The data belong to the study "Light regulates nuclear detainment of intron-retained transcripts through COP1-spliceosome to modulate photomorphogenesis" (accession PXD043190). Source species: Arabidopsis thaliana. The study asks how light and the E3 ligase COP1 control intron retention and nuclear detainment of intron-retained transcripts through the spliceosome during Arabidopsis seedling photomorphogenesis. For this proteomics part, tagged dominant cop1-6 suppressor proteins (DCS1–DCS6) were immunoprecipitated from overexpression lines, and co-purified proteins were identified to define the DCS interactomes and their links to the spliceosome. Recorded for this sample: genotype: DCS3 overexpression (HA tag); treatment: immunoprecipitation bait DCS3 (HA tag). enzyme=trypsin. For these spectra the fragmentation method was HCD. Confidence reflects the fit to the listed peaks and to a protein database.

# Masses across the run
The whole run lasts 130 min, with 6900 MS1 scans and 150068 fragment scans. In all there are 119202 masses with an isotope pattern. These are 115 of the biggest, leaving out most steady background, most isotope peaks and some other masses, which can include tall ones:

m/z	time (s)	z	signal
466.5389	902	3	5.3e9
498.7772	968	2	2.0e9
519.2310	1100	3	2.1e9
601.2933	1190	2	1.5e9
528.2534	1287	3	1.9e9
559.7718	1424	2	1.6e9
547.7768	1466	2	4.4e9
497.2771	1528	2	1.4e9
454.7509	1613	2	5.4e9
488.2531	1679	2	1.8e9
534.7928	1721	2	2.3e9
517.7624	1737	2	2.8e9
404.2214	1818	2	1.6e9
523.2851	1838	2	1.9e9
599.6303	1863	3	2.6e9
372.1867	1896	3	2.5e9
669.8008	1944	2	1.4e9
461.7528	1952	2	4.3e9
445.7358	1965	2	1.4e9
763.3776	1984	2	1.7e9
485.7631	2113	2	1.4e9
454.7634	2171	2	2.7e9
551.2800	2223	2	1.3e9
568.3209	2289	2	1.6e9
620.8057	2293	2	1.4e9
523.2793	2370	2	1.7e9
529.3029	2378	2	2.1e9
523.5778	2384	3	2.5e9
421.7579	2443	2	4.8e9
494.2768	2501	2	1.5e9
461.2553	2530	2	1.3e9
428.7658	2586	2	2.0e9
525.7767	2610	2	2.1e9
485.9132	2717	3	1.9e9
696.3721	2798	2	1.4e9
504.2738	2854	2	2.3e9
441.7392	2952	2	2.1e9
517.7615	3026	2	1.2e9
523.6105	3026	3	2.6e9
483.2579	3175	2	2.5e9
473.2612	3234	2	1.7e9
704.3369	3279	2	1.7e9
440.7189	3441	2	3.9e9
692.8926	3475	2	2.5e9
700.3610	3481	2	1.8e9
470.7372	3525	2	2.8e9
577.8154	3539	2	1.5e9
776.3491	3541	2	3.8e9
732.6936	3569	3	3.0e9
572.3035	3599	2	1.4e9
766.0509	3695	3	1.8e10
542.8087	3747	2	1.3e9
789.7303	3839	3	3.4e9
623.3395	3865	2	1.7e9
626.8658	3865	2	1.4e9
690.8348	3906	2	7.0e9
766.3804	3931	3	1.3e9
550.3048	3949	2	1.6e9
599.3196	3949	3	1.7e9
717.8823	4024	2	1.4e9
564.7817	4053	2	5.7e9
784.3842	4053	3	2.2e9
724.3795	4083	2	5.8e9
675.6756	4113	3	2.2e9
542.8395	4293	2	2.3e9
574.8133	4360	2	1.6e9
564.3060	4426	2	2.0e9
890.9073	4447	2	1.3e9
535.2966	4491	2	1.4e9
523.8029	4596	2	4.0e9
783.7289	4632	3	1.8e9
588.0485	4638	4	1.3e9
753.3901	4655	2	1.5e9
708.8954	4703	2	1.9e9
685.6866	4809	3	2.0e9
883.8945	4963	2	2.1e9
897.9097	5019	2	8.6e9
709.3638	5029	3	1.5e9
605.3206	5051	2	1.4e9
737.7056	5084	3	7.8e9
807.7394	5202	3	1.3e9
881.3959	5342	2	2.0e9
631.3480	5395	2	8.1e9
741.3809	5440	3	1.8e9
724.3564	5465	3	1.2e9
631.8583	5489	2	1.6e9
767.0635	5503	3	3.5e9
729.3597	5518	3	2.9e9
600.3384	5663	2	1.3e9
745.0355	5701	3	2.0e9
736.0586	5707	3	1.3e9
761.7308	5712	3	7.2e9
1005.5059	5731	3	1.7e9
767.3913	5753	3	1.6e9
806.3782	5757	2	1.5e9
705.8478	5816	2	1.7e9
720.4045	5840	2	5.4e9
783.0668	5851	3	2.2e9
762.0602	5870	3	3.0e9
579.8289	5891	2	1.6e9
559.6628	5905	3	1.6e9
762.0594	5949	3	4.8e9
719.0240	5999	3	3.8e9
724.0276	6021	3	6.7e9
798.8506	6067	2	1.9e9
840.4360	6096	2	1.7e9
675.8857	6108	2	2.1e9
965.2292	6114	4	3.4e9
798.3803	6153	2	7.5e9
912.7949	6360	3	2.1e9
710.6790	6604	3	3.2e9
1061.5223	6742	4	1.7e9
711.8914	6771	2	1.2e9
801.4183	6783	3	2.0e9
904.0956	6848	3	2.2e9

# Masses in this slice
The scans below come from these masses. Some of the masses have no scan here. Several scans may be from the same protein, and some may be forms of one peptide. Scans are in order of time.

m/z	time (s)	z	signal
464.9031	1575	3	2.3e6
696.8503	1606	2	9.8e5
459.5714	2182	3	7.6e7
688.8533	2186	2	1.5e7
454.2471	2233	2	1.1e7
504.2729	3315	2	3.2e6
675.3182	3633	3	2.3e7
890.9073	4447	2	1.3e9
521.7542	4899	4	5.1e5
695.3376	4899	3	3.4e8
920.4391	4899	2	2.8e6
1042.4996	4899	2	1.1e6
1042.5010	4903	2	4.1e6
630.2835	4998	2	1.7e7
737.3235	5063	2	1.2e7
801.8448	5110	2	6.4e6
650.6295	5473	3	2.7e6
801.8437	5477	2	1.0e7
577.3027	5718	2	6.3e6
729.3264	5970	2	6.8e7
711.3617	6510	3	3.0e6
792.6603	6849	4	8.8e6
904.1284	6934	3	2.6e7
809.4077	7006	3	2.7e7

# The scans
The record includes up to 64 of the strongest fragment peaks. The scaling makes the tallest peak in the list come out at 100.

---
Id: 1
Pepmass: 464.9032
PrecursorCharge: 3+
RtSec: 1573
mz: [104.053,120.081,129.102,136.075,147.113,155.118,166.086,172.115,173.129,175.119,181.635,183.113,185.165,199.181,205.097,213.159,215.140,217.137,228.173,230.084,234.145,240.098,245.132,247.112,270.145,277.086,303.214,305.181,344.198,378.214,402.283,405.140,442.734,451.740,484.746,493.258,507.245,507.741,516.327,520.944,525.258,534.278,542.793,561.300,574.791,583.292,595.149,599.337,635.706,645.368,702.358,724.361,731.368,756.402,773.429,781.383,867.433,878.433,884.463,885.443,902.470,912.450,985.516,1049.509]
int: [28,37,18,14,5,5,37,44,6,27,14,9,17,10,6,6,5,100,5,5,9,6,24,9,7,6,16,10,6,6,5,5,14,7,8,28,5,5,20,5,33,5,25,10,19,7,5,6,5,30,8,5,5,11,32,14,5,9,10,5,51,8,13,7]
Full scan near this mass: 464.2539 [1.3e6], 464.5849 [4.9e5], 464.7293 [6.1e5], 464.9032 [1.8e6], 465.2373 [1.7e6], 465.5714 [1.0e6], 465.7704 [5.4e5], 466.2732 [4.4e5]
Interpreted peaks: 175.119 y1 +R, 303.214 y2 +K, 402.283 y3 +V, 516.327 y4 +N, 645.368 y5 +E, 773.429 y6 +Q, 902.470 y7 +E, 451.740 y7++, 1049.509 y8 +M(ox), 525.258 y8++, 574.791 y9++ +V, 245.132 b2 +ML, 344.198 b3 +V, 756.402 y6-NH3, 378.214 y6-H2O++, 884.463 y7-H2O, 885.443 y7-NH3, 442.734 y7-H2O++, 493.258 y8-CH4SO++, 542.793 y9-CH4SO++, 217.137 a2, 185.165 LV-CO internal, 213.159 LV internal, 228.173 VK internal, 247.112 VM(ox) internal, 277.086 M(ox)E internal, 104.053 Imm-M
Putative peptide: MLVM(ox)EQENVKR
Reliability: confident

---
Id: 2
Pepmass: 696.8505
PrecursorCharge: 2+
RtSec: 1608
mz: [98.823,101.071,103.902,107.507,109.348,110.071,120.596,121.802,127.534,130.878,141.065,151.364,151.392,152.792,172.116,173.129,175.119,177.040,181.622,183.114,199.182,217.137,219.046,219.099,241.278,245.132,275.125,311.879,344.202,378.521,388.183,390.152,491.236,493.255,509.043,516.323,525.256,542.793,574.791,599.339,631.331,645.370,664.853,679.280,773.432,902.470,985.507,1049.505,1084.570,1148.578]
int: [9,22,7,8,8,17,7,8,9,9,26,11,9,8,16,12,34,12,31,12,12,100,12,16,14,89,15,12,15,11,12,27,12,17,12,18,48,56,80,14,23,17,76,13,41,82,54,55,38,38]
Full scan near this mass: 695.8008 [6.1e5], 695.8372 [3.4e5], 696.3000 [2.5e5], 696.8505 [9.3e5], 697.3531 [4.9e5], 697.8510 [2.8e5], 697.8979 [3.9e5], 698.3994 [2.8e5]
Same neutral mass as scan 1, at another charge. Shared peaks include scan 1's y1, y4, y5, y6, y7, y8, y8++ and y9++.
Interpreted peaks: 175.119 y1 +R, 516.323 y4 +NVK, 645.370 y5 +E, 773.432 y6 +Q, 902.470 y7 +E, 1049.505 y8 +M(ox), 525.256 y8++, 1148.578 y9 +V, 574.791 y9++, 631.331 y10++ +L, 245.132 b2 +ML, 344.202 b3 +V, 491.236 b4 +M(ox), 985.507 y8-CH4SO, 493.255 y8-CH4SO++, 1084.570 y9-CH4SO, 542.793 y9-CH4SO++, 217.137 a2, 664.853 p-CH4SO++, 101.071 Imm-Q
Putative peptide: MLVM(ox)EQENVKR
Reliability: confident

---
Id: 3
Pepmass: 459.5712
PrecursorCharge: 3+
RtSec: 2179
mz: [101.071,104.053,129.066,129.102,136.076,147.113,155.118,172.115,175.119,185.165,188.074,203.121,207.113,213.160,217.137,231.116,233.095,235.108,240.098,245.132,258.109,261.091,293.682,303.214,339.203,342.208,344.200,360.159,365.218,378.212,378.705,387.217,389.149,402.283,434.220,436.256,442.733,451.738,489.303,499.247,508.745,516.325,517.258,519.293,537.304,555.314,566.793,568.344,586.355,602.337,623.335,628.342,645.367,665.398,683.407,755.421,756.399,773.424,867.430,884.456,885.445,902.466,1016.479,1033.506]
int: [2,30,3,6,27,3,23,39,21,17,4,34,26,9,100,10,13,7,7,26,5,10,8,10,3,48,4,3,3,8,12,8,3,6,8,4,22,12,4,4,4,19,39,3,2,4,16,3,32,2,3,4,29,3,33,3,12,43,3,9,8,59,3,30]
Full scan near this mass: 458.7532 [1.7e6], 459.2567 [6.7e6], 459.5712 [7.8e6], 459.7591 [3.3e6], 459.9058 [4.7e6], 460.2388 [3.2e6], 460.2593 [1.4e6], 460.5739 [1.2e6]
Compared with scan 2, the neutral mass is about 15.99 Da lighter. Recurring here: scan 2's b2, b3, y1, y4, y5, y6 and y7. Moved by the same mass, divided by the ion's charge: that scan's y8 to 1033.506, y8++ to 517.258, y9++ to 566.793, y10++ to 623.335.
Interpreted peaks: 175.119 y1 +R, 303.214 y2 +K, 402.283 y3 +V, 516.325 y4 +N, 645.367 y5 +E, 773.424 y6 +Q, 387.217 y6++, 902.466 y7 +E, 451.738 y7++, 1033.506 y8 +M, 517.258 y8++, 566.793 y9++ +V, 623.335 y10++ +L, 245.132 b2 +ML, 344.200 b3 +V, 628.342 y5-NH3, 755.421 y6-H2O, 756.399 y6-NH3, 378.212 y6-H2O++, 378.705 y6-NH3++, 884.456 y7-H2O, 885.445 y7-NH3, 442.733 y7-H2O++, 1016.479 y8-NH3, 508.745 y8-NH3++, 217.137 a2, 185.165 LV-CO internal, 203.121 VM-CO internal, 213.160 LV internal, 231.116 VM internal, 233.095 ME-CO internal, 240.098 EQ-H2O internal, 258.109 EQ internal, 261.091 ME internal, 360.159 VME internal, 389.149 MEQ internal, 101.071 Imm-Q, 104.053 Imm-M
Putative peptide: MLVMEQENVKR
Reliability: confident

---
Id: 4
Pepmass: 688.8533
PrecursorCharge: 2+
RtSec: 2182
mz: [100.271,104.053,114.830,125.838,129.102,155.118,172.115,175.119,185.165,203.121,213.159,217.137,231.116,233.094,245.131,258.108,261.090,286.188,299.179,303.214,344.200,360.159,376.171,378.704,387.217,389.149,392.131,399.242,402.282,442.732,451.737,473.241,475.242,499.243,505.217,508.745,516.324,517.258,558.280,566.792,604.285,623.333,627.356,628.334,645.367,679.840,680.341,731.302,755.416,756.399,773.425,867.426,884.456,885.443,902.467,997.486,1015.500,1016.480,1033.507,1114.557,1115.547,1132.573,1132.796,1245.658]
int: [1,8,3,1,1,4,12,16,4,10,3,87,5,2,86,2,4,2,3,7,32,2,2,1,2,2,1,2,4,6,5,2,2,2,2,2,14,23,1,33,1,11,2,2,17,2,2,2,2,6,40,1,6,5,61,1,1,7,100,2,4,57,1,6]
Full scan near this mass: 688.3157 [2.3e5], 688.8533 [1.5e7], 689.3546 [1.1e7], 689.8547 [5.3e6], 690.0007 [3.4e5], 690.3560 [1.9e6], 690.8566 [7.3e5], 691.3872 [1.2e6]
The same neutral mass as scan 3, in a different charge state and at about the same time. Recurring here: scan 3's y6, y6++, y7, y7++, y8, y8++, y9++ and y10++.
Interpreted peaks: 175.119 y1 +R, 303.214 y2 +K, 402.282 y3 +V, 516.324 y4 +N, 645.367 y5 +E, 773.425 y6 +Q, 387.217 y6++, 902.467 y7 +E, 451.737 y7++, 1033.507 y8 +M, 517.258 y8++, 1132.573 y9 +V, 566.792 y9++, 1245.658 y10 +L, 623.333 y10++, 245.131 b2 +ML, 344.200 b3 +V, 475.242 b4 +M, 604.285 b5 +E, 286.188 y2-NH3, 627.356 y5-H2O, 628.334 y5-NH3, 755.416 y6-H2O, 756.399 y6-NH3, 378.704 y6-NH3++, 884.456 y7-H2O, 885.443 y7-NH3, 442.732 y7-H2O++, 1015.500 y8-H2O, 1016.480 y8-NH3, 508.745 y8-NH3++, 1114.557 y9-H2O, 1115.547 y9-NH3, 558.280 y9-NH3++, 217.137 a2, 680.341 p-NH3++, 185.165 LV-CO internal, 203.121 VM-CO internal, 213.159 LV internal, 231.116 VM internal, 233.094 ME-CO internal, 258.108 EQ internal, 261.090 ME internal, 360.159 VME internal, 389.149 MEQ internal, 473.241 LVME internal, 104.053 Imm-M
Putative peptide: MLVMEQENVKR
Reliability: confident

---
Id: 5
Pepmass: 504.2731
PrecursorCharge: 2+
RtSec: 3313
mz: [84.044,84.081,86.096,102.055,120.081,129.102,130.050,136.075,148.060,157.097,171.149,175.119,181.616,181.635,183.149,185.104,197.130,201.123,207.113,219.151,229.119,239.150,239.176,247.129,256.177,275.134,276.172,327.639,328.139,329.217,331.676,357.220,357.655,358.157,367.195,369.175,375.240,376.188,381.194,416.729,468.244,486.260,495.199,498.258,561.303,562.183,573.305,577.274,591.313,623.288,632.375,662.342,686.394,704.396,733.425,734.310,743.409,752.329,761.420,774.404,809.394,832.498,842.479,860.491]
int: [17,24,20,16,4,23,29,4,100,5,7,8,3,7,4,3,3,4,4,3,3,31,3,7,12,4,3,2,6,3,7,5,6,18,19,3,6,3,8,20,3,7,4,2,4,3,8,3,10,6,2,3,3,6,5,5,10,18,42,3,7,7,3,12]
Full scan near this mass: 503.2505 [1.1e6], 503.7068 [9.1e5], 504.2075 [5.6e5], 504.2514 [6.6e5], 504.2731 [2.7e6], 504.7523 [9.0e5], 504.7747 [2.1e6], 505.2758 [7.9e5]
Interpreted peaks: 148.060 y1 +E, 247.129 y2 +V, 276.172 b2 +KF, 375.240 b3 +V, 591.313 b5 +ES, 704.396 b6 +L, 761.420 b7 +G, 860.491 b8 +V, 130.050 y1-H2O, 229.119 y2-H2O, 486.260 y5-H2O, 573.305 b5-H2O, 686.394 b6-H2O, 743.409 b7-H2O, 842.479 b8-H2O, 733.425 a7, 832.498 a8, 129.102 GV-CO internal, 157.097 GV internal, 201.123 SL internal, 376.188 FVE internal, 84.044 Imm-E-H2O, 84.081 Imm-K-NH3, 86.096 Imm-L/I, 102.055 Imm-E, 120.081 Imm-F
Putative peptide: KFVESLGVE
Reliability: confident

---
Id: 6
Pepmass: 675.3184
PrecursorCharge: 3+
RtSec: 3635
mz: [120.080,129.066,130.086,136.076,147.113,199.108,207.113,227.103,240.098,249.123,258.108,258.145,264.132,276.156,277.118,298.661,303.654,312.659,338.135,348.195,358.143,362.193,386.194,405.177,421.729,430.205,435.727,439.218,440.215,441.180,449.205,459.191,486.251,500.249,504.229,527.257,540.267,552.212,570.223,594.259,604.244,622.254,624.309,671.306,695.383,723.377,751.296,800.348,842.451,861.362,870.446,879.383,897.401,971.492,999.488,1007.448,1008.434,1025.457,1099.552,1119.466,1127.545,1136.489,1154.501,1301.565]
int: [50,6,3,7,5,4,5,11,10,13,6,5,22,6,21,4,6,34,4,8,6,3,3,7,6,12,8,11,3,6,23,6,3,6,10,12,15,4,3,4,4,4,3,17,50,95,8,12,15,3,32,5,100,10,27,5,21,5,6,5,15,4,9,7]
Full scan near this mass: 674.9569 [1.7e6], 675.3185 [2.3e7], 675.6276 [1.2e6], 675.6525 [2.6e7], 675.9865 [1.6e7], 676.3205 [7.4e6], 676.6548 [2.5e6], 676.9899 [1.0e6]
Interpreted peaks: 147.113 y1 +K, 276.156 y2 +E, 439.218 y3 +Y, 540.267 y4 +T, 671.306 y5 +M, 800.348 y6 +E, 897.401 y7 +P, 449.205 y7++, 1025.457 y8 +Q, 1154.501 y9 +E, 1301.565 y10 +F, 430.205 b4, 527.257 b5 +P, 264.132 b5++, 624.309 b6 +P, 312.659 b6++, 723.377 b7 +V, 362.193 b7++, 870.446 b8 +F, 435.727 b8++, 999.488 b9 +E, 500.249 b9++, 1127.545 b10 +Q, 130.086 y1-NH3, 258.145 y2-H2O, 879.383 y7-H2O, 1007.448 y8-H2O, 1008.434 y8-NH3, 504.229 y8-H2O++, 1136.489 y9-H2O, 303.654 b6-H2O++, 695.383 a7, 842.451 a8, 971.492 a9, 1099.552 a10, 199.108 PE-CO internal, 227.103 PE internal, 240.098 EQ-H2O internal, 249.123 FE-CO internal, 258.108 EQ internal, 277.118 FE internal, 358.143 PEM internal, 405.177 FEQ internal, 459.191 PEMT internal, 622.254 PEMTY internal, 751.296 PEMTYE internal, 120.080 Imm-F, 136.076 Imm-Y
Putative peptide: SREGPPVFEQPEMTYEK
Reliability: confident

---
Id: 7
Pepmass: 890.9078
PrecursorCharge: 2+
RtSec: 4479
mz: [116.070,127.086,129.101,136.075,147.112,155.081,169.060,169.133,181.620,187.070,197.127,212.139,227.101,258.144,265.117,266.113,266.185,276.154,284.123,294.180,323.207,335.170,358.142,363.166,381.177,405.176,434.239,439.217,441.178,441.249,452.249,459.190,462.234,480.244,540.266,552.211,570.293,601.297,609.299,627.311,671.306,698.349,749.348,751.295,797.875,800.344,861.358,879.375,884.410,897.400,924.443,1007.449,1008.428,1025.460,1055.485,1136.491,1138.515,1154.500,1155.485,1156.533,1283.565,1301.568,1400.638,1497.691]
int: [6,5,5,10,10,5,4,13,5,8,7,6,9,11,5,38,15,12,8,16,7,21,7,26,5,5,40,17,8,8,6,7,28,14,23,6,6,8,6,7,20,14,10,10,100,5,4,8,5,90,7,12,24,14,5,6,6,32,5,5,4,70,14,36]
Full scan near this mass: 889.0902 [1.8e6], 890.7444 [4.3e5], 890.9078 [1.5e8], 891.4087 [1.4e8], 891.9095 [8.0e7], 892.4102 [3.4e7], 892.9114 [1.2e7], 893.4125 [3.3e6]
Relative to scan 6, this peptide measures about 243.13 Da lighter. Recurring here: scan 6's y3, y4, y5, y6, y7, y8, y9 and y10. Shifted by that mass: that scan's b4 to 187.070 (b2 here), b5 to 284.123 (b3 here), b6 to 381.177 (b4 here), b7 to 480.244 (b5 here), b8 to 627.311 (b6 here).
Interpreted peaks: 147.112 y1 +K, 276.154 y2 +E, 439.217 y3 +Y, 540.266 y4 +T, 671.306 y5 +M, 800.344 y6 +E, 897.400 y7 +P, 1025.460 y8 +Q, 1154.500 y9 +E, 1301.568 y10 +F, 1400.638 y11 +V, 1497.691 y12 +P, 749.348 y12++, 797.875 y13++ +P, 187.070 b2 +EG, 284.123 b3 +P, 381.177 b4 +P, 480.244 b5 +V, 627.311 b6 +F, 884.410 b8 +EQ, 129.101 y1-H2O, 258.144 y2-H2O, 1007.449 y8-H2O, 1008.428 y8-NH3, 1136.491 y9-H2O, 1283.565 y10-H2O, 169.060 b2-H2O, 266.113 b3-H2O, 363.166 b4-H2O, 462.234 b5-H2O, 609.299 b6-H2O, 452.249 a5, 127.086 GP-CO internal, 155.081 GP internal, 169.133 PV-CO internal, 197.127 PV internal, 227.101 PE internal, 265.117 TY internal, 294.180 PPV internal, 358.142 PEM internal, 405.176 FEQ internal, 441.249 PPVF internal, 459.190 PEMT internal, 570.293 PPVFE internal, 601.297 PVFEQ internal, 698.349 PPVFEQ internal, 751.295 PEMTYE internal, 136.075 Imm-Y
Putative peptide: EGPPVFEQPEMTYEK
Reliability: confident

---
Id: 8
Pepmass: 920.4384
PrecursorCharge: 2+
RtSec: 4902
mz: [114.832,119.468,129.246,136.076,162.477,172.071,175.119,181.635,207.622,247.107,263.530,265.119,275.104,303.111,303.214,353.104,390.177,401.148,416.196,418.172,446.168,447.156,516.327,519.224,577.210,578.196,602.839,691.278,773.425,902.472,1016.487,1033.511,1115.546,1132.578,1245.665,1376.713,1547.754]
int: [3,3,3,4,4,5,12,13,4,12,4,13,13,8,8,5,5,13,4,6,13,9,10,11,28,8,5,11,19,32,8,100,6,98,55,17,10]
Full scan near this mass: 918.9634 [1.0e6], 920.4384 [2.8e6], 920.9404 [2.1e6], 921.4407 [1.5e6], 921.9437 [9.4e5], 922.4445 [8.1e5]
Compared with scan 4, this peptide measures about 463.17 Da heavier. The peaks in common include that scan's y1, y2, y4, y6, y7, y8, y9 and y10.
Interpreted peaks: 175.119 y1 +R, 303.214 y2 +K, 516.327 y4 +NV, 773.425 y6 +QE, 902.472 y7 +E, 1033.511 y8 +M, 1132.578 y9 +V, 1245.665 y10 +L, 1376.713 y11 +M, 1016.487 y8-NH3, 1115.546 y9-NH3, 275.104 b2-H2O, 446.168 b4-H2O, 447.156 b4-NH3, 577.210 b5-H2O, 578.196 b5-NH3, 691.278 b6-NH3, 265.119 a2, 172.071 GN internal, 303.111 GNM internal, 416.196 GNML internal, 136.076 Imm-Y
Putative peptide: EYGNMLVMEQENVKR
Reliability: confident

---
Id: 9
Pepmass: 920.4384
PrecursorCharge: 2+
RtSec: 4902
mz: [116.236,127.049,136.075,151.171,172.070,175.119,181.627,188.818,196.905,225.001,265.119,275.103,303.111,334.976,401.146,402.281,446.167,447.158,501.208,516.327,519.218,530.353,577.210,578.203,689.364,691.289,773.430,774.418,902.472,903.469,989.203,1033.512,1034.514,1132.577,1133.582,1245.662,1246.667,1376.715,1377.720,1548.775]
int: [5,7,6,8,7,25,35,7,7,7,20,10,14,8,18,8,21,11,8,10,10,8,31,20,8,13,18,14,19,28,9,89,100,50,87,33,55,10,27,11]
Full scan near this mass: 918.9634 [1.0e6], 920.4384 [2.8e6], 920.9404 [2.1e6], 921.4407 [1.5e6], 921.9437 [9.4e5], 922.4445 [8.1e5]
Same precursor as scan 8 and at about the same time. Shared peaks include scan 8's y1, y4, y6, y7, y8, y9, y10 and y11.
Interpreted peaks: 175.119 y1 +R, 402.281 y3 +VK, 516.327 y4 +N, 773.430 y6 +QE, 902.472 y7 +E, 1033.512 y8 +M, 1132.577 y9 +V, 1245.662 y10 +L, 1376.715 y11 +M, 275.103 b2-H2O, 446.167 b4-H2O, 447.158 b4-NH3, 577.210 b5-H2O, 265.119 a2, 172.070 GN internal, 303.111 GNM internal, 136.075 Imm-Y, 1034.514 y8 M+1
Putative peptide: EYGNMLVMEQENVKR
Reliability: confident

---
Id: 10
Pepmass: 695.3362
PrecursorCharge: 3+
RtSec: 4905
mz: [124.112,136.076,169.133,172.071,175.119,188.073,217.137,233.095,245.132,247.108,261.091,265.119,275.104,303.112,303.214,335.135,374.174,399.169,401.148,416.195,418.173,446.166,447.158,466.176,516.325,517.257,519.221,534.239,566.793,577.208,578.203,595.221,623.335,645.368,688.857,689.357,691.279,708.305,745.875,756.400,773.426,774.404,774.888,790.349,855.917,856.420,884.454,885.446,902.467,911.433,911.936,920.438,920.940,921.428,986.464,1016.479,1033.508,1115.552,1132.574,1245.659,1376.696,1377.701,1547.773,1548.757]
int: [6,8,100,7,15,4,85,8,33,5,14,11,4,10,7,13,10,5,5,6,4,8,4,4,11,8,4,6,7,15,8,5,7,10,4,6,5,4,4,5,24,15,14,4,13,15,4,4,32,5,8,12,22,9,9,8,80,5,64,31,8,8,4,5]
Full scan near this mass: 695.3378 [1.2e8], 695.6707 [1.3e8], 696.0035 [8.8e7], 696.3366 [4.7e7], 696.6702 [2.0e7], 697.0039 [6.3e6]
Compared with scan 8, the neutral mass is about 244.12 Da heavier. The two peak together, so the shorter may have broken off the longer in the ion source. Shared peaks include that scan's y2, y4, y6, y7, y8, y9, y10 and y11.
Interpreted peaks: 175.119 y1 +R, 303.214 y2 +K, 516.325 y4 +NV, 645.368 y5 +E, 773.426 y6 +Q, 902.467 y7 +E, 1033.508 y8 +M, 517.257 y8++, 1132.574 y9 +V, 566.793 y9++, 1245.659 y10 +L, 623.335 y10++, 1376.696 y11 +M, 688.857 y11++, 745.875 y12++ +N, 1547.773 y13 +G, 855.917 y14++ +Y, 920.438 y15++ +E, 245.132 b2 +LM, 374.174 b3 +E, 708.305 b6 +YGN, 756.400 y6-NH3, 884.454 y7-H2O, 885.446 y7-NH3, 1016.479 y8-NH3, 1115.552 y9-NH3, 911.433 y15-H2O++, 691.279 b6-NH3, 217.137 a2, 172.071 GN internal, 233.095 ME-CO internal, 261.091 ME internal, 303.112 GNM internal, 335.135 YGN internal, 416.195 GNML internal, 466.176 YGNM internal, 136.076 Imm-Y, 689.357 y11++ M+1, 856.420 y14++ M+1, 911.936 y15-H2O++ M+1, 920.940 y15++ M+1, 1377.701 y11 M+1
Putative peptide: LMEYGNMLVMEQENVKR
Reliability: confident

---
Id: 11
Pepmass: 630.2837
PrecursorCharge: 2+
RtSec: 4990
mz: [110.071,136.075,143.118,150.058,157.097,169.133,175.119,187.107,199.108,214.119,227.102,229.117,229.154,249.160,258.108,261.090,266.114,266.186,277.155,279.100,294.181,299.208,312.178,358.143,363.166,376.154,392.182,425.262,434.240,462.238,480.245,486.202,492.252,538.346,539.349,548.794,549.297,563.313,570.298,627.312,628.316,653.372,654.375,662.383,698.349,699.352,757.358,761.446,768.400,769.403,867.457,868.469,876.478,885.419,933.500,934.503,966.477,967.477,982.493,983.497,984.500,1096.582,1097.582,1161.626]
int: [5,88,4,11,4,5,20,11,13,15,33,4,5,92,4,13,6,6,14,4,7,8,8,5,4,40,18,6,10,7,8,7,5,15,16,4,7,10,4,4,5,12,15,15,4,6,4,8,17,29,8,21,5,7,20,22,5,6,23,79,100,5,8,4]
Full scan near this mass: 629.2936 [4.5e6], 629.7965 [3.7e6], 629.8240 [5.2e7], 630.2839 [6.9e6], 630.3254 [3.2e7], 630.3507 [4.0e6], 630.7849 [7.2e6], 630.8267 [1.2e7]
Relative to scan 7, the neutral mass is about 521.25 Da lighter. The peaks in common include that scan's b5 and b6. Shifted by that mass: scan 7's y5 to 150.058 (y1 here), y6 to 279.100 (y2 here), y7 to 376.154 (y3 here).
Interpreted peaks: 150.058 y1 +M, 279.100 y2 +E, 376.154 y3 +P, 480.245 b5, 627.312 b6 +F, 261.090 y2-H2O, 358.143 y3-H2O, 486.202 y4-H2O, 266.114 b3-H2O, 363.166 b4-H2O, 462.238 b5-H2O
Putative peptide: EGPPVFEQPEM
Reliability: fairly confident

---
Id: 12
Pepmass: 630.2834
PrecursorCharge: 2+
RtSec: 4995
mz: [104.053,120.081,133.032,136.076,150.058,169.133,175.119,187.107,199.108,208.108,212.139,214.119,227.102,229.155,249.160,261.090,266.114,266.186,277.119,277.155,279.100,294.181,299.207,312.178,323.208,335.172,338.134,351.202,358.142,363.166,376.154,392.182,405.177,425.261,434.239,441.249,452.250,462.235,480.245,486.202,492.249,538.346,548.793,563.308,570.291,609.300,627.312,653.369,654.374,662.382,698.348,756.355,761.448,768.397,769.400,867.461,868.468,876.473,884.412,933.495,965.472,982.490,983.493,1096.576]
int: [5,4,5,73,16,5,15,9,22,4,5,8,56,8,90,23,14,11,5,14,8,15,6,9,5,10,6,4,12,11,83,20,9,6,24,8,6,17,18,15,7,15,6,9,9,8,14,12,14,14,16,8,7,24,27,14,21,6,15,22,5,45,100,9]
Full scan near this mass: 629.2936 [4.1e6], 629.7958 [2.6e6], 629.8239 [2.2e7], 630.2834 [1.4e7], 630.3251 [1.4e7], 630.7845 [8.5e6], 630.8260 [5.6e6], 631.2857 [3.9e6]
The same precursor as scan 11 and at about the same time. The peaks in common include that scan's b5, b6, y1, y2 and y3.
Interpreted peaks: 150.058 y1 +M, 279.100 y2 +E, 376.154 y3 +P, 480.245 b5, 627.312 b6 +F, 756.355 b7 +E, 884.412 b8 +Q, 261.090 y2-H2O, 358.142 y3-H2O, 486.202 y4-H2O, 266.114 b3-H2O, 363.166 b4-H2O, 462.235 b5-H2O, 609.300 b6-H2O, 452.250 a5, 294.181 PPV internal, 351.202 GPPV internal, 405.177 FEQ internal, 441.249 PPVF internal, 570.291 PPVFE internal, 698.348 PPVFEQ internal, 104.053 Imm-M, 120.081 Imm-F
Putative peptide: EGPPVFEQPEM
Reliability: confident

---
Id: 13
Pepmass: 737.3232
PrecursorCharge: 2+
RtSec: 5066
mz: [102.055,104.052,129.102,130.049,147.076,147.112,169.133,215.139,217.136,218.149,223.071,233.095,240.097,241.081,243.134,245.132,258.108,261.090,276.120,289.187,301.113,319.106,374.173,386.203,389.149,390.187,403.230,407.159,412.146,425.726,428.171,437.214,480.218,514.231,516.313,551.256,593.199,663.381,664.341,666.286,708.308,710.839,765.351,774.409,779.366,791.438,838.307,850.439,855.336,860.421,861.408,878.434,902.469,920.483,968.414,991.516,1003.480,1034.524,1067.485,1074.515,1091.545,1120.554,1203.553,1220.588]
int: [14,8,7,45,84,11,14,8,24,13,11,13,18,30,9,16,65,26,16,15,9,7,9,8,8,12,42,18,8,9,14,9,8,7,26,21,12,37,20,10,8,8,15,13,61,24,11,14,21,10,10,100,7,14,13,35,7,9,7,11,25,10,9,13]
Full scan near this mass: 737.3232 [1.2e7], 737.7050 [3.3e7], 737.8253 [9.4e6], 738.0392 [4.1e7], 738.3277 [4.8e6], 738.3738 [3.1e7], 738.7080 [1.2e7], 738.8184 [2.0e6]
Compared with scan 10, this peptide measures about 610.35 Da lighter. The peaks in common include scan 10's b2, b3 and b6.
Interpreted peaks: 147.076 y1 +Q, 276.120 y2 +E, 407.159 y3 +M, 245.132 b2 +LM, 374.173 b3 +E, 708.308 b6 +YGN, 855.336 b7 +M(ox), 968.414 b8 +L, 1067.485 b9 +V, 130.049 y1-NH3, 258.108 y2-H2O, 389.149 y3-H2O, 838.307 b7-NH3, 217.136 a2, 319.106 GNM(ox) internal, 102.055 Imm-E, 104.052 Imm-M
Putative peptide: LMEYGNM(ox)LVMEQ
Reliability: confident

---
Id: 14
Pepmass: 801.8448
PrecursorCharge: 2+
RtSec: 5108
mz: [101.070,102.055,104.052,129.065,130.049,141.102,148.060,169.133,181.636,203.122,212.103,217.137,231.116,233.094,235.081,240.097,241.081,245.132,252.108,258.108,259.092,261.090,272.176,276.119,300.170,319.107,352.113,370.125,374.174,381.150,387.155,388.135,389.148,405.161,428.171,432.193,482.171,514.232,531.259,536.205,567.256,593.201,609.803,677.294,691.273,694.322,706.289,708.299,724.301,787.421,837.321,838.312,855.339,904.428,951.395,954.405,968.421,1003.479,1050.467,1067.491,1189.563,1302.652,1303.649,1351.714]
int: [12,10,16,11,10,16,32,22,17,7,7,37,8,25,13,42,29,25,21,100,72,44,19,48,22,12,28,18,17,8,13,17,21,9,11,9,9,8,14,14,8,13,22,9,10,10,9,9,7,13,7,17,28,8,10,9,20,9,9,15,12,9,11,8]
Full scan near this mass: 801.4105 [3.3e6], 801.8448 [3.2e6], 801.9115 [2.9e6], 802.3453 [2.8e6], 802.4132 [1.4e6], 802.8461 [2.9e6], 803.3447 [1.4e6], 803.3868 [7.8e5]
Compared with scan 13, this peptide measures about 129.04 Da heavier. Recurring here: that scan's b2, b3, b6, b7, b8 and b9. Shifted by that mass: scan 13's y1 to 276.119 (y2 here), y2 to 405.161 (y3 here), y3 to 536.205 (y4 here).
Interpreted peaks: 148.060 y1 +E, 276.119 y2 +Q, 405.161 y3 +E, 536.205 y4 +M, 245.132 b2 +LM, 374.174 b3 +E, 708.299 b6 +YGN, 855.339 b7 +M(ox), 968.421 b8 +L, 1067.491 b9 +V, 130.049 y1-H2O, 258.108 y2-H2O, 259.092 y2-NH3, 387.155 y3-H2O, 388.135 y3-NH3, 691.273 b6-NH3, 837.321 b7-H2O, 838.312 b7-NH3, 904.428 b8-CH4SO, 951.395 b8-NH3, 1050.467 b9-NH3, 217.137 a2, 203.122 VM-CO internal, 231.116 VM internal, 233.094 ME-CO internal, 261.090 ME internal, 319.107 GNM(ox) internal, 389.148 MEQ internal, 432.193 GNM(ox)L internal, 482.171 YGNM(ox) internal, 101.070 Imm-Q, 102.055 Imm-E, 104.052 Imm-M
Putative peptide: LMEYGNM(ox)LVMEQE
Reliability: confident

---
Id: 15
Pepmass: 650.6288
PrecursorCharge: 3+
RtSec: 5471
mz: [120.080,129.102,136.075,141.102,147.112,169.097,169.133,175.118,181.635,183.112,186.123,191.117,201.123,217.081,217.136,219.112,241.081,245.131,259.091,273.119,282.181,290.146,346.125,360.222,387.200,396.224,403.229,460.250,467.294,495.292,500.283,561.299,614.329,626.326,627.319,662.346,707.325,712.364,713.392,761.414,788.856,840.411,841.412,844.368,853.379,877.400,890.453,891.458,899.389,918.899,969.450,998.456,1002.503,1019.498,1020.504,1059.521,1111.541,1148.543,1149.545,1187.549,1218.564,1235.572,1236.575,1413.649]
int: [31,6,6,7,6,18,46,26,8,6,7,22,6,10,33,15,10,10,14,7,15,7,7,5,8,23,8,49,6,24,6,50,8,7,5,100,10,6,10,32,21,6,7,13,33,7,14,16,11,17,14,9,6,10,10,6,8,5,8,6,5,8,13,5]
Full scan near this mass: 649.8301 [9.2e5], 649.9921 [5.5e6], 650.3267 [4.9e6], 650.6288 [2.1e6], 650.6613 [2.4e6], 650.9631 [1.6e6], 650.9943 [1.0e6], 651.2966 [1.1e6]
Compared with scan 10, this peptide measures about 134.12 Da lighter. The peaks in common include scan 10's b2. Moved by the same mass, divided by the ion's charge: that scan's y8 to 899.389 (y7 here), y9 to 998.456 (y8 here), y10 to 1111.541 (y9 here), y13 to 1413.649 (y12 here), y14++ to 788.856 (y13++ here).
Interpreted peaks: 147.112 y1 +K, 360.222 y3 +NV, 899.389 y7, 998.456 y8 +V, 1111.541 y9 +L, 1413.649 y12 +GNM, 707.325 y12++, 788.856 y13++ +Y, 853.379 y14++ +E, 918.899 y15++ +M, 245.131 b2 +LM, 129.102 y1-H2O, 844.368 y14-H2O++, 217.136 a2, 136.075 Imm-Y
Putative peptide: LMEYGNMLVMEQENVK with a sodium ion in place of a proton (+21.982 Da); the site is not settled
Reliability: fairly confident

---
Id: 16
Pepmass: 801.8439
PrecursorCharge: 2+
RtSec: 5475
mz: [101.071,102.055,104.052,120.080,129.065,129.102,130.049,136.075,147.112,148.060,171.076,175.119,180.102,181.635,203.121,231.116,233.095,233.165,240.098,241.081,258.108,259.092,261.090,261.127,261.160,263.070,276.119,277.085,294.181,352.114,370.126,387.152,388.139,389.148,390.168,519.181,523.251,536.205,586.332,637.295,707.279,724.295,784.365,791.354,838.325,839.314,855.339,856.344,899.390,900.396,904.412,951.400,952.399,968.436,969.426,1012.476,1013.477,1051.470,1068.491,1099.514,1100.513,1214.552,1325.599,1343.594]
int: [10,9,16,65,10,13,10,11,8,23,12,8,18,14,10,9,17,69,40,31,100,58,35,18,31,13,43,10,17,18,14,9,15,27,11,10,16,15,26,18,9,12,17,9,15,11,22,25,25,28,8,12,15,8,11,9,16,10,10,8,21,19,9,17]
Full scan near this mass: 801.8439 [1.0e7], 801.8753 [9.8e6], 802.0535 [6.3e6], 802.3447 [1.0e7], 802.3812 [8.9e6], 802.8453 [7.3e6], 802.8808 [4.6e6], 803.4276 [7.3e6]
Same precursor as scan 14, but 6 min later. A modification may sit on another residue here, which would move the fragments between the two sites. Shared peaks include that scan's b7, b8, y1, y2 and y4.
Interpreted peaks: 148.060 y1 +E, 276.119 y2 +Q, 536.205 y4 +ME, 261.127 b2 +LM(ox), 390.168 b3 +E, 724.295 b6 +YGN, 855.339 b7 +M, 968.436 b8 +L, 130.049 y1-H2O, 258.108 y2-H2O, 259.092 y2-NH3, 387.152 y3-H2O, 388.139 y3-NH3, 519.181 y4-NH3, 707.279 b6-NH3, 838.325 b7-NH3, 951.400 b8-NH3, 389.148 MEQ internal, 101.071 Imm-Q, 102.055 Imm-E, 104.052 Imm-M, 136.075 Imm-Y
Putative peptide: LM(ox)EYGNMLVMEQE
Reliability: confident

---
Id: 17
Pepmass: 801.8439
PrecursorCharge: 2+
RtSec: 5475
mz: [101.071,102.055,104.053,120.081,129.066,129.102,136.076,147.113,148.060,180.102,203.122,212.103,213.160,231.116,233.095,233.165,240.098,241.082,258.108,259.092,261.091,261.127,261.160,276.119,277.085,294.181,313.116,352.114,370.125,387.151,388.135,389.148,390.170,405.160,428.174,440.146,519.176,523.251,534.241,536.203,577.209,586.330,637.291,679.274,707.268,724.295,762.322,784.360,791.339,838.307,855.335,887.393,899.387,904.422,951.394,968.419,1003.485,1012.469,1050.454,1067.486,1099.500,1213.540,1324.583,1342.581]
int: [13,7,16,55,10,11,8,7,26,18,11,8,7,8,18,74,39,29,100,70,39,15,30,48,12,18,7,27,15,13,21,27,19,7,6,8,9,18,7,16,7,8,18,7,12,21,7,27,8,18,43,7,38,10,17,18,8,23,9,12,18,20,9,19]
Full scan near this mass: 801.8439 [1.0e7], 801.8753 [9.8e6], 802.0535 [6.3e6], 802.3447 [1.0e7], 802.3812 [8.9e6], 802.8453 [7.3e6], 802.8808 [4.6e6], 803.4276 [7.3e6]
The same precursor as scan 16 and at about the same time. Shared peaks include scan 16's b2, b3, b6, b7, b8, y1, y2 and y4.
Interpreted peaks: 148.060 y1 +E, 276.119 y2 +Q, 405.160 y3 +E, 536.203 y4 +M, 1050.454 y9, 1213.540 y10 +Y, 1342.581 y11 +E, 261.127 b2 +LM(ox), 390.170 b3 +E, 724.295 b6 +YGN, 855.335 b7 +M, 968.419 b8 +L, 1067.486 b9 +V, 258.108 y2-H2O, 259.092 y2-NH3, 387.151 y3-H2O, 388.135 y3-NH3, 519.176 y4-NH3, 707.268 b6-NH3, 791.339 b7-CH4SO, 838.307 b7-NH3, 904.422 b8-CH4SO, 951.394 b8-NH3, 1003.485 b9-CH4SO, 203.122 VM-CO internal, 213.160 LV internal, 231.116 VM internal, 233.095 ME-CO internal, 261.091 ME internal, 277.085 M(ox)E internal, 389.148 MEQ internal, 440.146 M(ox)EY internal, 101.071 Imm-Q, 102.055 Imm-E, 104.053 Imm-M, 136.076 Imm-Y
Putative peptide: LM(ox)EYGNMLVMEQE
Reliability: confident

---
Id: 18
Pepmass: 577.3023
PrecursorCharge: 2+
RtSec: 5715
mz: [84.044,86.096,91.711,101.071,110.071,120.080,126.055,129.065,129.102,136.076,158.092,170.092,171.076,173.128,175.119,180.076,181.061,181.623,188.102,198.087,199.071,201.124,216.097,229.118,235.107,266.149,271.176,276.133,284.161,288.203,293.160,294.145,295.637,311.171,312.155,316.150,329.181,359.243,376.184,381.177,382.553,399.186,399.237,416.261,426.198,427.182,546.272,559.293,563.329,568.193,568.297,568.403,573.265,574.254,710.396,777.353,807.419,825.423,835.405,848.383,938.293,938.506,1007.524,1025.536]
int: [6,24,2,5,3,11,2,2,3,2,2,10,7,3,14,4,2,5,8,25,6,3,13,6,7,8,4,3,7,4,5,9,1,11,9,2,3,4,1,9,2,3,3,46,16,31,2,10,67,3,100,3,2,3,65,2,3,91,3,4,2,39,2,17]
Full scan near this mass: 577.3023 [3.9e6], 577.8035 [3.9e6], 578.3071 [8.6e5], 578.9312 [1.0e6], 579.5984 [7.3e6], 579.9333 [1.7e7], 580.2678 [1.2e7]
Interpreted peaks: 175.119 y1 +R, 288.203 y2 +L, 359.243 y3 +A, 416.261 y4 +G, 563.329 y5 +F, 710.396 y6 +F, 825.423 y7 +D, 938.506 y8 +I, 1025.536 y9 +S, 216.097 b2 +QS, 329.181 b3 +I, 158.092 y1-NH3, 271.176 y2-NH3, 399.237 y4-NH3, 807.419 y7-H2O, 1007.524 y9-H2O, 198.087 b2-H2O, 199.071 b2-NH3, 311.171 b3-H2O, 312.155 b3-NH3, 426.198 b4-H2O, 427.182 b4-NH3, 573.265 b5-H2O, 574.254 b5-NH3, 777.353 b7-H2O, 101.071 a1, 188.102 a2, 568.297 p-H2O++, 129.065 GA internal, 173.128 SI-CO internal, 201.124 SI internal, 229.118 ID internal, 276.133 FGA internal, 316.150 SID internal, 376.184 IDF internal, 84.044 Imm-Q-NH3, 86.096 Imm-L/I, 120.080 Imm-F
Putative peptide: QSIDFFGALR
Reliability: confident

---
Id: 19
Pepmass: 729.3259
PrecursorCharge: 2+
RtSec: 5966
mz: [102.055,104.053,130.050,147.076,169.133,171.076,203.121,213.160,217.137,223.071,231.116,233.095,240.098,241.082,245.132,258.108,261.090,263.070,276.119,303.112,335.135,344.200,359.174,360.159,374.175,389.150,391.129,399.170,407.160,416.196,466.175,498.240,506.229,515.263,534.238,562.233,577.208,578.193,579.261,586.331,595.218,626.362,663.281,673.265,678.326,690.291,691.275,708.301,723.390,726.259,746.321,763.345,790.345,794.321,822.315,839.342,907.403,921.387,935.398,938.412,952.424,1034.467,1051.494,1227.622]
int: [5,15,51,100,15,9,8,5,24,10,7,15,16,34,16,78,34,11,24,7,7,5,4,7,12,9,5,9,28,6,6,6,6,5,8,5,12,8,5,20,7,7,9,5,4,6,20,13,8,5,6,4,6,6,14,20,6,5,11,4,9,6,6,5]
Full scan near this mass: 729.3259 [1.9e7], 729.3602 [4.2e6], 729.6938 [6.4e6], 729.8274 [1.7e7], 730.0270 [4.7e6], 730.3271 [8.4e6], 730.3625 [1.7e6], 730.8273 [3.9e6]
Against scan 13, this peptide measures about 15.99 Da lighter. Recurring here: scan 13's b2, b3, b6, y1, y2 and y3. Moved by the same mass: that scan's b7 to 839.342, b8 to 952.424, b9 to 1051.494.
Interpreted peaks: 147.076 y1 +Q, 276.119 y2 +E, 407.160 y3 +M, 506.229 y4 +V, 245.132 b2 +LM, 374.175 b3 +E, 708.301 b6 +YGN, 839.342 b7 +M, 952.424 b8 +L, 1051.494 b9 +V, 130.050 y1-NH3, 258.108 y2-H2O, 389.150 y3-H2O, 690.291 b6-H2O, 691.275 b6-NH3, 822.315 b7-NH3, 935.398 b8-NH3, 1034.467 b9-NH3, 217.137 a2, 203.121 VM-CO internal, 213.160 LV internal, 231.116 VM internal, 233.095 ME-CO internal, 261.090 ME internal, 303.112 GNM internal, 335.135 YGN internal, 344.200 MLV internal, 359.174 NML internal, 360.159 VME internal, 416.196 GNML internal, 466.175 YGNM internal, 102.055 Imm-E, 104.053 Imm-M
Putative peptide: LMEYGNMLVMEQ
Reliability: confident

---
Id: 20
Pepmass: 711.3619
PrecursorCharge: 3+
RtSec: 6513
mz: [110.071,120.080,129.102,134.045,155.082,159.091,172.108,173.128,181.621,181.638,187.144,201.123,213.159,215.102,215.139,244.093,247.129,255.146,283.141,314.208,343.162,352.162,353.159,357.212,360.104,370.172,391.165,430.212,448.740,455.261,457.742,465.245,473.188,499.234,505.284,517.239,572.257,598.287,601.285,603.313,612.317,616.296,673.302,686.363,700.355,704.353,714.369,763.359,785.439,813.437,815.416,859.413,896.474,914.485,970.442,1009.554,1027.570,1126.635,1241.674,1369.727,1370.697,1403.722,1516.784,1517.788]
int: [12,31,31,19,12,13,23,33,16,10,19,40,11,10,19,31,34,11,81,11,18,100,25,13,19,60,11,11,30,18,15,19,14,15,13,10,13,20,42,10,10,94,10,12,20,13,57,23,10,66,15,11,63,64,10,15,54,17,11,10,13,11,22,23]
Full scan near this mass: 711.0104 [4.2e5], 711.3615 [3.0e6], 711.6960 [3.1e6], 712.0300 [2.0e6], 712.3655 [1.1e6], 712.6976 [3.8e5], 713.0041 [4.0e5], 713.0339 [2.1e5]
Interpreted peaks: 134.045 y1 +D, 247.129 y2 +I, 616.296 y6, 763.359 y7 +F, 357.212 b3 +IKD, 601.285 b5 +ED, 714.369 b6 +I, 813.437 b7 +V, 914.485 b8 +T, 457.742 b8++, 1027.570 b9 +L, 1126.635 b10 +V, 1241.674 b11 +D, 1369.727 b12 +Q, 1516.784 b13 +F, 598.287 y6-H2O, 896.474 b8-H2O, 448.740 b8-H2O++, 1009.554 b9-H2O, 505.284 b9-H2O++, 785.439 a7, 155.082 PG internal, 173.128 VT-CO internal, 187.144 TL-CO internal, 201.123 VT internal, 213.159 IV internal, 215.102 VD internal, 215.139 TL internal, 244.093 DQ internal, 283.141 PGQ internal, 314.208 IVT internal, 343.162 VDQ internal, 360.104 DED internal, 370.172 PGQS internal, 391.165 DQF internal, 430.212 QFPG internal, 473.188 DEDI internal, 120.080 Imm-F, 1517.788 b13 M+1
Putative peptide: IKDEDIVTLVDQFPGQSID
Reliability: confident

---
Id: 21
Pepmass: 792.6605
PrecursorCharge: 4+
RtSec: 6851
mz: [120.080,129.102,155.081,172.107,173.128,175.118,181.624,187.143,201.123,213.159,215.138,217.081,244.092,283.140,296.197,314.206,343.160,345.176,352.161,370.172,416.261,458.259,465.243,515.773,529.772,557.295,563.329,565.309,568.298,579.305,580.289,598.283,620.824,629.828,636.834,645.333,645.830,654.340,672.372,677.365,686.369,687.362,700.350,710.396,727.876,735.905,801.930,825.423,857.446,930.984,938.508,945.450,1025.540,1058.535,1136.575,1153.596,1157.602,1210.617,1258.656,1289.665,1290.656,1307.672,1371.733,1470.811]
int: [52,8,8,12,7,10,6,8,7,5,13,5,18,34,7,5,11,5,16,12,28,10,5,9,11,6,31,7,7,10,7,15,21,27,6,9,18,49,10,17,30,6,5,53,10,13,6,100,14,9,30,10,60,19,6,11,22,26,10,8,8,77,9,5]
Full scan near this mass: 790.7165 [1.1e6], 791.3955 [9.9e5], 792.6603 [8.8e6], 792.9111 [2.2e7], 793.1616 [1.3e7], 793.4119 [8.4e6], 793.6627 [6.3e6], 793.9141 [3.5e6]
Relative to scan 18, the neutral mass is about 2014.02 Da heavier. The peaks in common include that scan's y1, y4, y5, y6, y7, y8 and y9.
Interpreted peaks: 175.118 y1 +R, 416.261 y4 +GAL, 563.329 y5 +F, 710.396 y6 +F, 825.423 y7 +D, 938.508 y8 +I, 1025.540 y9 +S, 1153.596 y10 +Q, 1210.617 y11 +G, 1307.672 y12 +P, 654.340 y12++, 727.876 y13++ +F, 217.081 b2 +TD, 345.176 b3 +K, 458.259 b4 +I, 945.450 b8, 1058.535 b9 +I, 529.772 b9++, 1157.602 b10 +V, 579.305 b10++, 1258.656 b11 +T, 629.828 b11++, 1371.733 b12 +L, 686.369 b12++, 1470.811 b13 +V, 735.905 b13++, 857.446 b15++ +DQ, 930.984 b16++ +F, 1136.575 y10-NH3, 568.298 y10-H2O++, 1289.665 y12-H2O, 1290.656 y12-NH3, 645.333 y12-H2O++, 645.830 y12-NH3++, 620.824 b11-H2O++, 677.365 b12-H2O++, 155.081 PG internal, 173.128 VT-CO internal, 187.143 TL-CO internal, 201.123 VT internal, 213.159 IV internal, 215.138 TL internal, 244.092 DQ internal, 283.140 PGQ internal, 296.197 IVT-H2O internal, 314.206 IVT internal, 343.160 VDQ internal, 370.172 PGQS internal, 598.283 PGQSID internal, 120.080 Imm-F
Putative peptide: TDKIKDEDIVTLVDQFPGQSIDFFGALR
Reliability: confident

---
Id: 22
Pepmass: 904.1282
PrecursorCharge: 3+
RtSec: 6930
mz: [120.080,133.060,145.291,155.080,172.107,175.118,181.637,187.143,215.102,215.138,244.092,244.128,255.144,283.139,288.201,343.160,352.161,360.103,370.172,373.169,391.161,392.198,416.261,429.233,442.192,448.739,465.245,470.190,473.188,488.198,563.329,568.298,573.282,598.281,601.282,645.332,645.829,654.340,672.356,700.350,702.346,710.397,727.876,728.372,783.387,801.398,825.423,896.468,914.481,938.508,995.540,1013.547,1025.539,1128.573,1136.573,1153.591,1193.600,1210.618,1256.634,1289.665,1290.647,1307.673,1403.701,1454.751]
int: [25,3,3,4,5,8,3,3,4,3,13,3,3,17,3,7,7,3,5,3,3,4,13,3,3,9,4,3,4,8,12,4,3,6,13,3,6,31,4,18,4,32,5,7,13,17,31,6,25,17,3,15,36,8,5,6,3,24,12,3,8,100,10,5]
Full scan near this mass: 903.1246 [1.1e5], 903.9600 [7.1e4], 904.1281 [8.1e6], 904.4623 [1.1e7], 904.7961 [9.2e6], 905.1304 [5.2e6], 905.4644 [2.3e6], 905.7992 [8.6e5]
Compared with scan 21, the neutral mass is about 457.25 Da lighter. Recurring here: scan 21's y7, y8, y9, y10, y11, y12, y12++ and y13++. Shifted by that mass: that scan's b8 to 488.198 (b4 here), b9 to 601.282 (b5 here), b10 to 700.350 (b6 here), b11 to 801.398 (b7 here), b12 to 914.481 (b8 here).
Interpreted peaks: 175.118 y1 +R, 288.201 y2 +L, 416.261 y4 +GA, 563.329 y5 +F, 710.397 y6 +F, 825.423 y7 +D, 938.508 y8 +I, 1025.539 y9 +S, 1153.591 y10 +Q, 1210.618 y11 +G, 1307.673 y12 +P, 654.340 y12++, 1454.751 y13 +F, 727.876 y13++, 244.128 b2 +KD, 373.169 b3 +E, 488.198 b4 +D, 601.282 b5 +I, 700.350 b6 +V, 801.398 b7 +T, 914.481 b8 +L, 1013.547 b9 +V, 1128.573 b10 +D, 1256.634 b11 +Q, 1403.701 b12 +F, 1136.573 y10-NH3, 568.298 y10-H2O++, 1193.600 y11-NH3, 1289.665 y12-H2O, 1290.647 y12-NH3, 645.332 y12-H2O++, 645.829 y12-NH3++, 470.190 b4-H2O, 783.387 b7-H2O, 392.198 b7-H2O++, 896.468 b8-H2O, 448.739 b8-H2O++, 995.540 b9-H2O, 672.356 a6, 155.080 PG internal, 187.143 TL-CO internal, 215.102 VD internal, 215.138 TL internal, 244.092 DQ internal, 283.139 PGQ internal, 343.160 VDQ internal, 360.103 DED internal, 370.172 PGQS internal, 391.161 DQF internal, 429.233 DIVT internal, 473.188 DEDI internal, 598.281 PGQSID internal, 120.080 Imm-F, 728.372 y13++ M+1
Putative peptide: KDEDIVTLVDQFPGQSIDFFGALR
Reliability: confident

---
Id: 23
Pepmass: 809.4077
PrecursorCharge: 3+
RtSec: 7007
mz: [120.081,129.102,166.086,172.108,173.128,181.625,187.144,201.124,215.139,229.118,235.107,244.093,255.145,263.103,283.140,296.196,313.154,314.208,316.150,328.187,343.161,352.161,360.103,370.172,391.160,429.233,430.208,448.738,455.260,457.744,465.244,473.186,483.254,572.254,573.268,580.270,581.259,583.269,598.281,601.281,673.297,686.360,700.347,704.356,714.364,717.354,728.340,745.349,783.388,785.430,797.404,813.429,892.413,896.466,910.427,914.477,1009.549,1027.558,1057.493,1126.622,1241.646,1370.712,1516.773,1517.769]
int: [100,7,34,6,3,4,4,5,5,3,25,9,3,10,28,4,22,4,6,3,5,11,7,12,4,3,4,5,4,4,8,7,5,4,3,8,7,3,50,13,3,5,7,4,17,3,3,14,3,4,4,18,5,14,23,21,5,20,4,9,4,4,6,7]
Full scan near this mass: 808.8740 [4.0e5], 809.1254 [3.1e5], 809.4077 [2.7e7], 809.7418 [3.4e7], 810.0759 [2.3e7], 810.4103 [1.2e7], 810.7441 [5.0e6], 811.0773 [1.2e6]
Against scan 20, this peptide measures about 294.14 Da heavier. The peaks in common include that scan's b6, b7, b8, b8++, b9, b10, b11 and b13. Shifted by that mass: that scan's y6 to 910.427 (y8 here), y7 to 1057.493 (y9 here).
Interpreted peaks: 166.086 y1 +F, 313.154 y2 +F, 910.427 y8, 1057.493 y9 +F, 601.281 b5, 714.364 b6 +I, 813.429 b7 +V, 914.477 b8 +T, 457.744 b8++, 1027.558 b9 +L, 1126.622 b10 +V, 1241.646 b11 +D, 1516.773 b13 +QF, 892.413 y8-H2O, 583.269 b5-H2O, 896.466 b8-H2O, 448.738 b8-H2O++, 1009.549 b9-H2O, 173.128 VT-CO internal, 187.144 TL-CO internal, 201.124 VT internal, 215.139 TL internal, 229.118 DI internal, 235.107 DF-CO internal, 244.093 DQ internal, 263.103 DF internal, 283.140 PGQ internal, 296.196 IVT-H2O internal, 314.208 IVT internal, 316.150 SID internal, 328.187 DIV internal, 343.161 VDQ internal, 360.103 DED internal, 370.172 PGQS internal, 391.160 DQF internal, 429.233 DIVT internal, 430.208 QFPG internal, 473.186 DEDI internal, 483.254 PGQSI internal, 598.281 PGQSID internal, 120.081 Imm-F, 1517.769 b13 M+1
Putative peptide: IKDEDIVTLVDQFPGQSIDFF
Reliability: confident

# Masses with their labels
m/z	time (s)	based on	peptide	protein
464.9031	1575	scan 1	MLVM(ox)EQENVKR	RCA
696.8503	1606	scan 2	MLVM(ox)EQENVKR	RCA
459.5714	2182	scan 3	MLVMEQENVKR	RCA
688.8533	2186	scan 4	MLVMEQENVKR	RCA
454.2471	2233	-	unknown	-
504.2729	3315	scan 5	KFVESLGVE	RCA
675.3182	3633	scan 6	SREGPPVFEQPEMTYEK	RCA
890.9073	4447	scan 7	EGPPVFEQPEMTYEK	RCA
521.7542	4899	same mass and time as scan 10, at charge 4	LMEYGNMLVMEQENVKR	RCA
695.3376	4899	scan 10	LMEYGNMLVMEQENVKR	RCA
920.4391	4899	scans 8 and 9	EYGNMLVMEQENVKR	RCA
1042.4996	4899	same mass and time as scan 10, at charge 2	LMEYGNMLVMEQENVKR	RCA
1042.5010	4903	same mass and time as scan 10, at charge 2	LMEYGNMLVMEQENVKR	RCA
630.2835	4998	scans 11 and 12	EGPPVFEQPEM	RCA
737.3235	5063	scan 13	LMEYGNM(ox)LVMEQ	RCA
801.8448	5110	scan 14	LMEYGNM(ox)LVMEQE	RCA
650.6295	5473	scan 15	LMEYGNMLVMEQENVK, carrying a sodium ion in place of a proton (+21.982 Da) at an undetermined site	RCA
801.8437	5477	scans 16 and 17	LM(ox)EYGNMLVMEQE	RCA
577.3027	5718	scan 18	QSIDFFGALR	RCA
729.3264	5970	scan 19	LMEYGNMLVMEQ	RCA
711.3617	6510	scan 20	IKDEDIVTLVDQFPGQSID	RCA
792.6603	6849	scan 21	TDKIKDEDIVTLVDQFPGQSIDFFGALR	RCA
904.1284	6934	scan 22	KDEDIVTLVDQFPGQSIDFFGALR	RCA
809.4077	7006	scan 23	IKDEDIVTLVDQFPGQSIDFF	RCA

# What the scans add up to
- Scans 1, 2, 3, 4, 5, 6, 7, 8, 9, 10, 11, 12, 13, 14, 15, 16, 17, 18, 19, 20, 21, 22 and 23: 15 peptides of Ribulose bisphosphate carboxylase/oxygenase activase, chloroplastic (RCA, P10896). These scans cover residues 322-349, 359-367 and 376-409 of its 474 residues.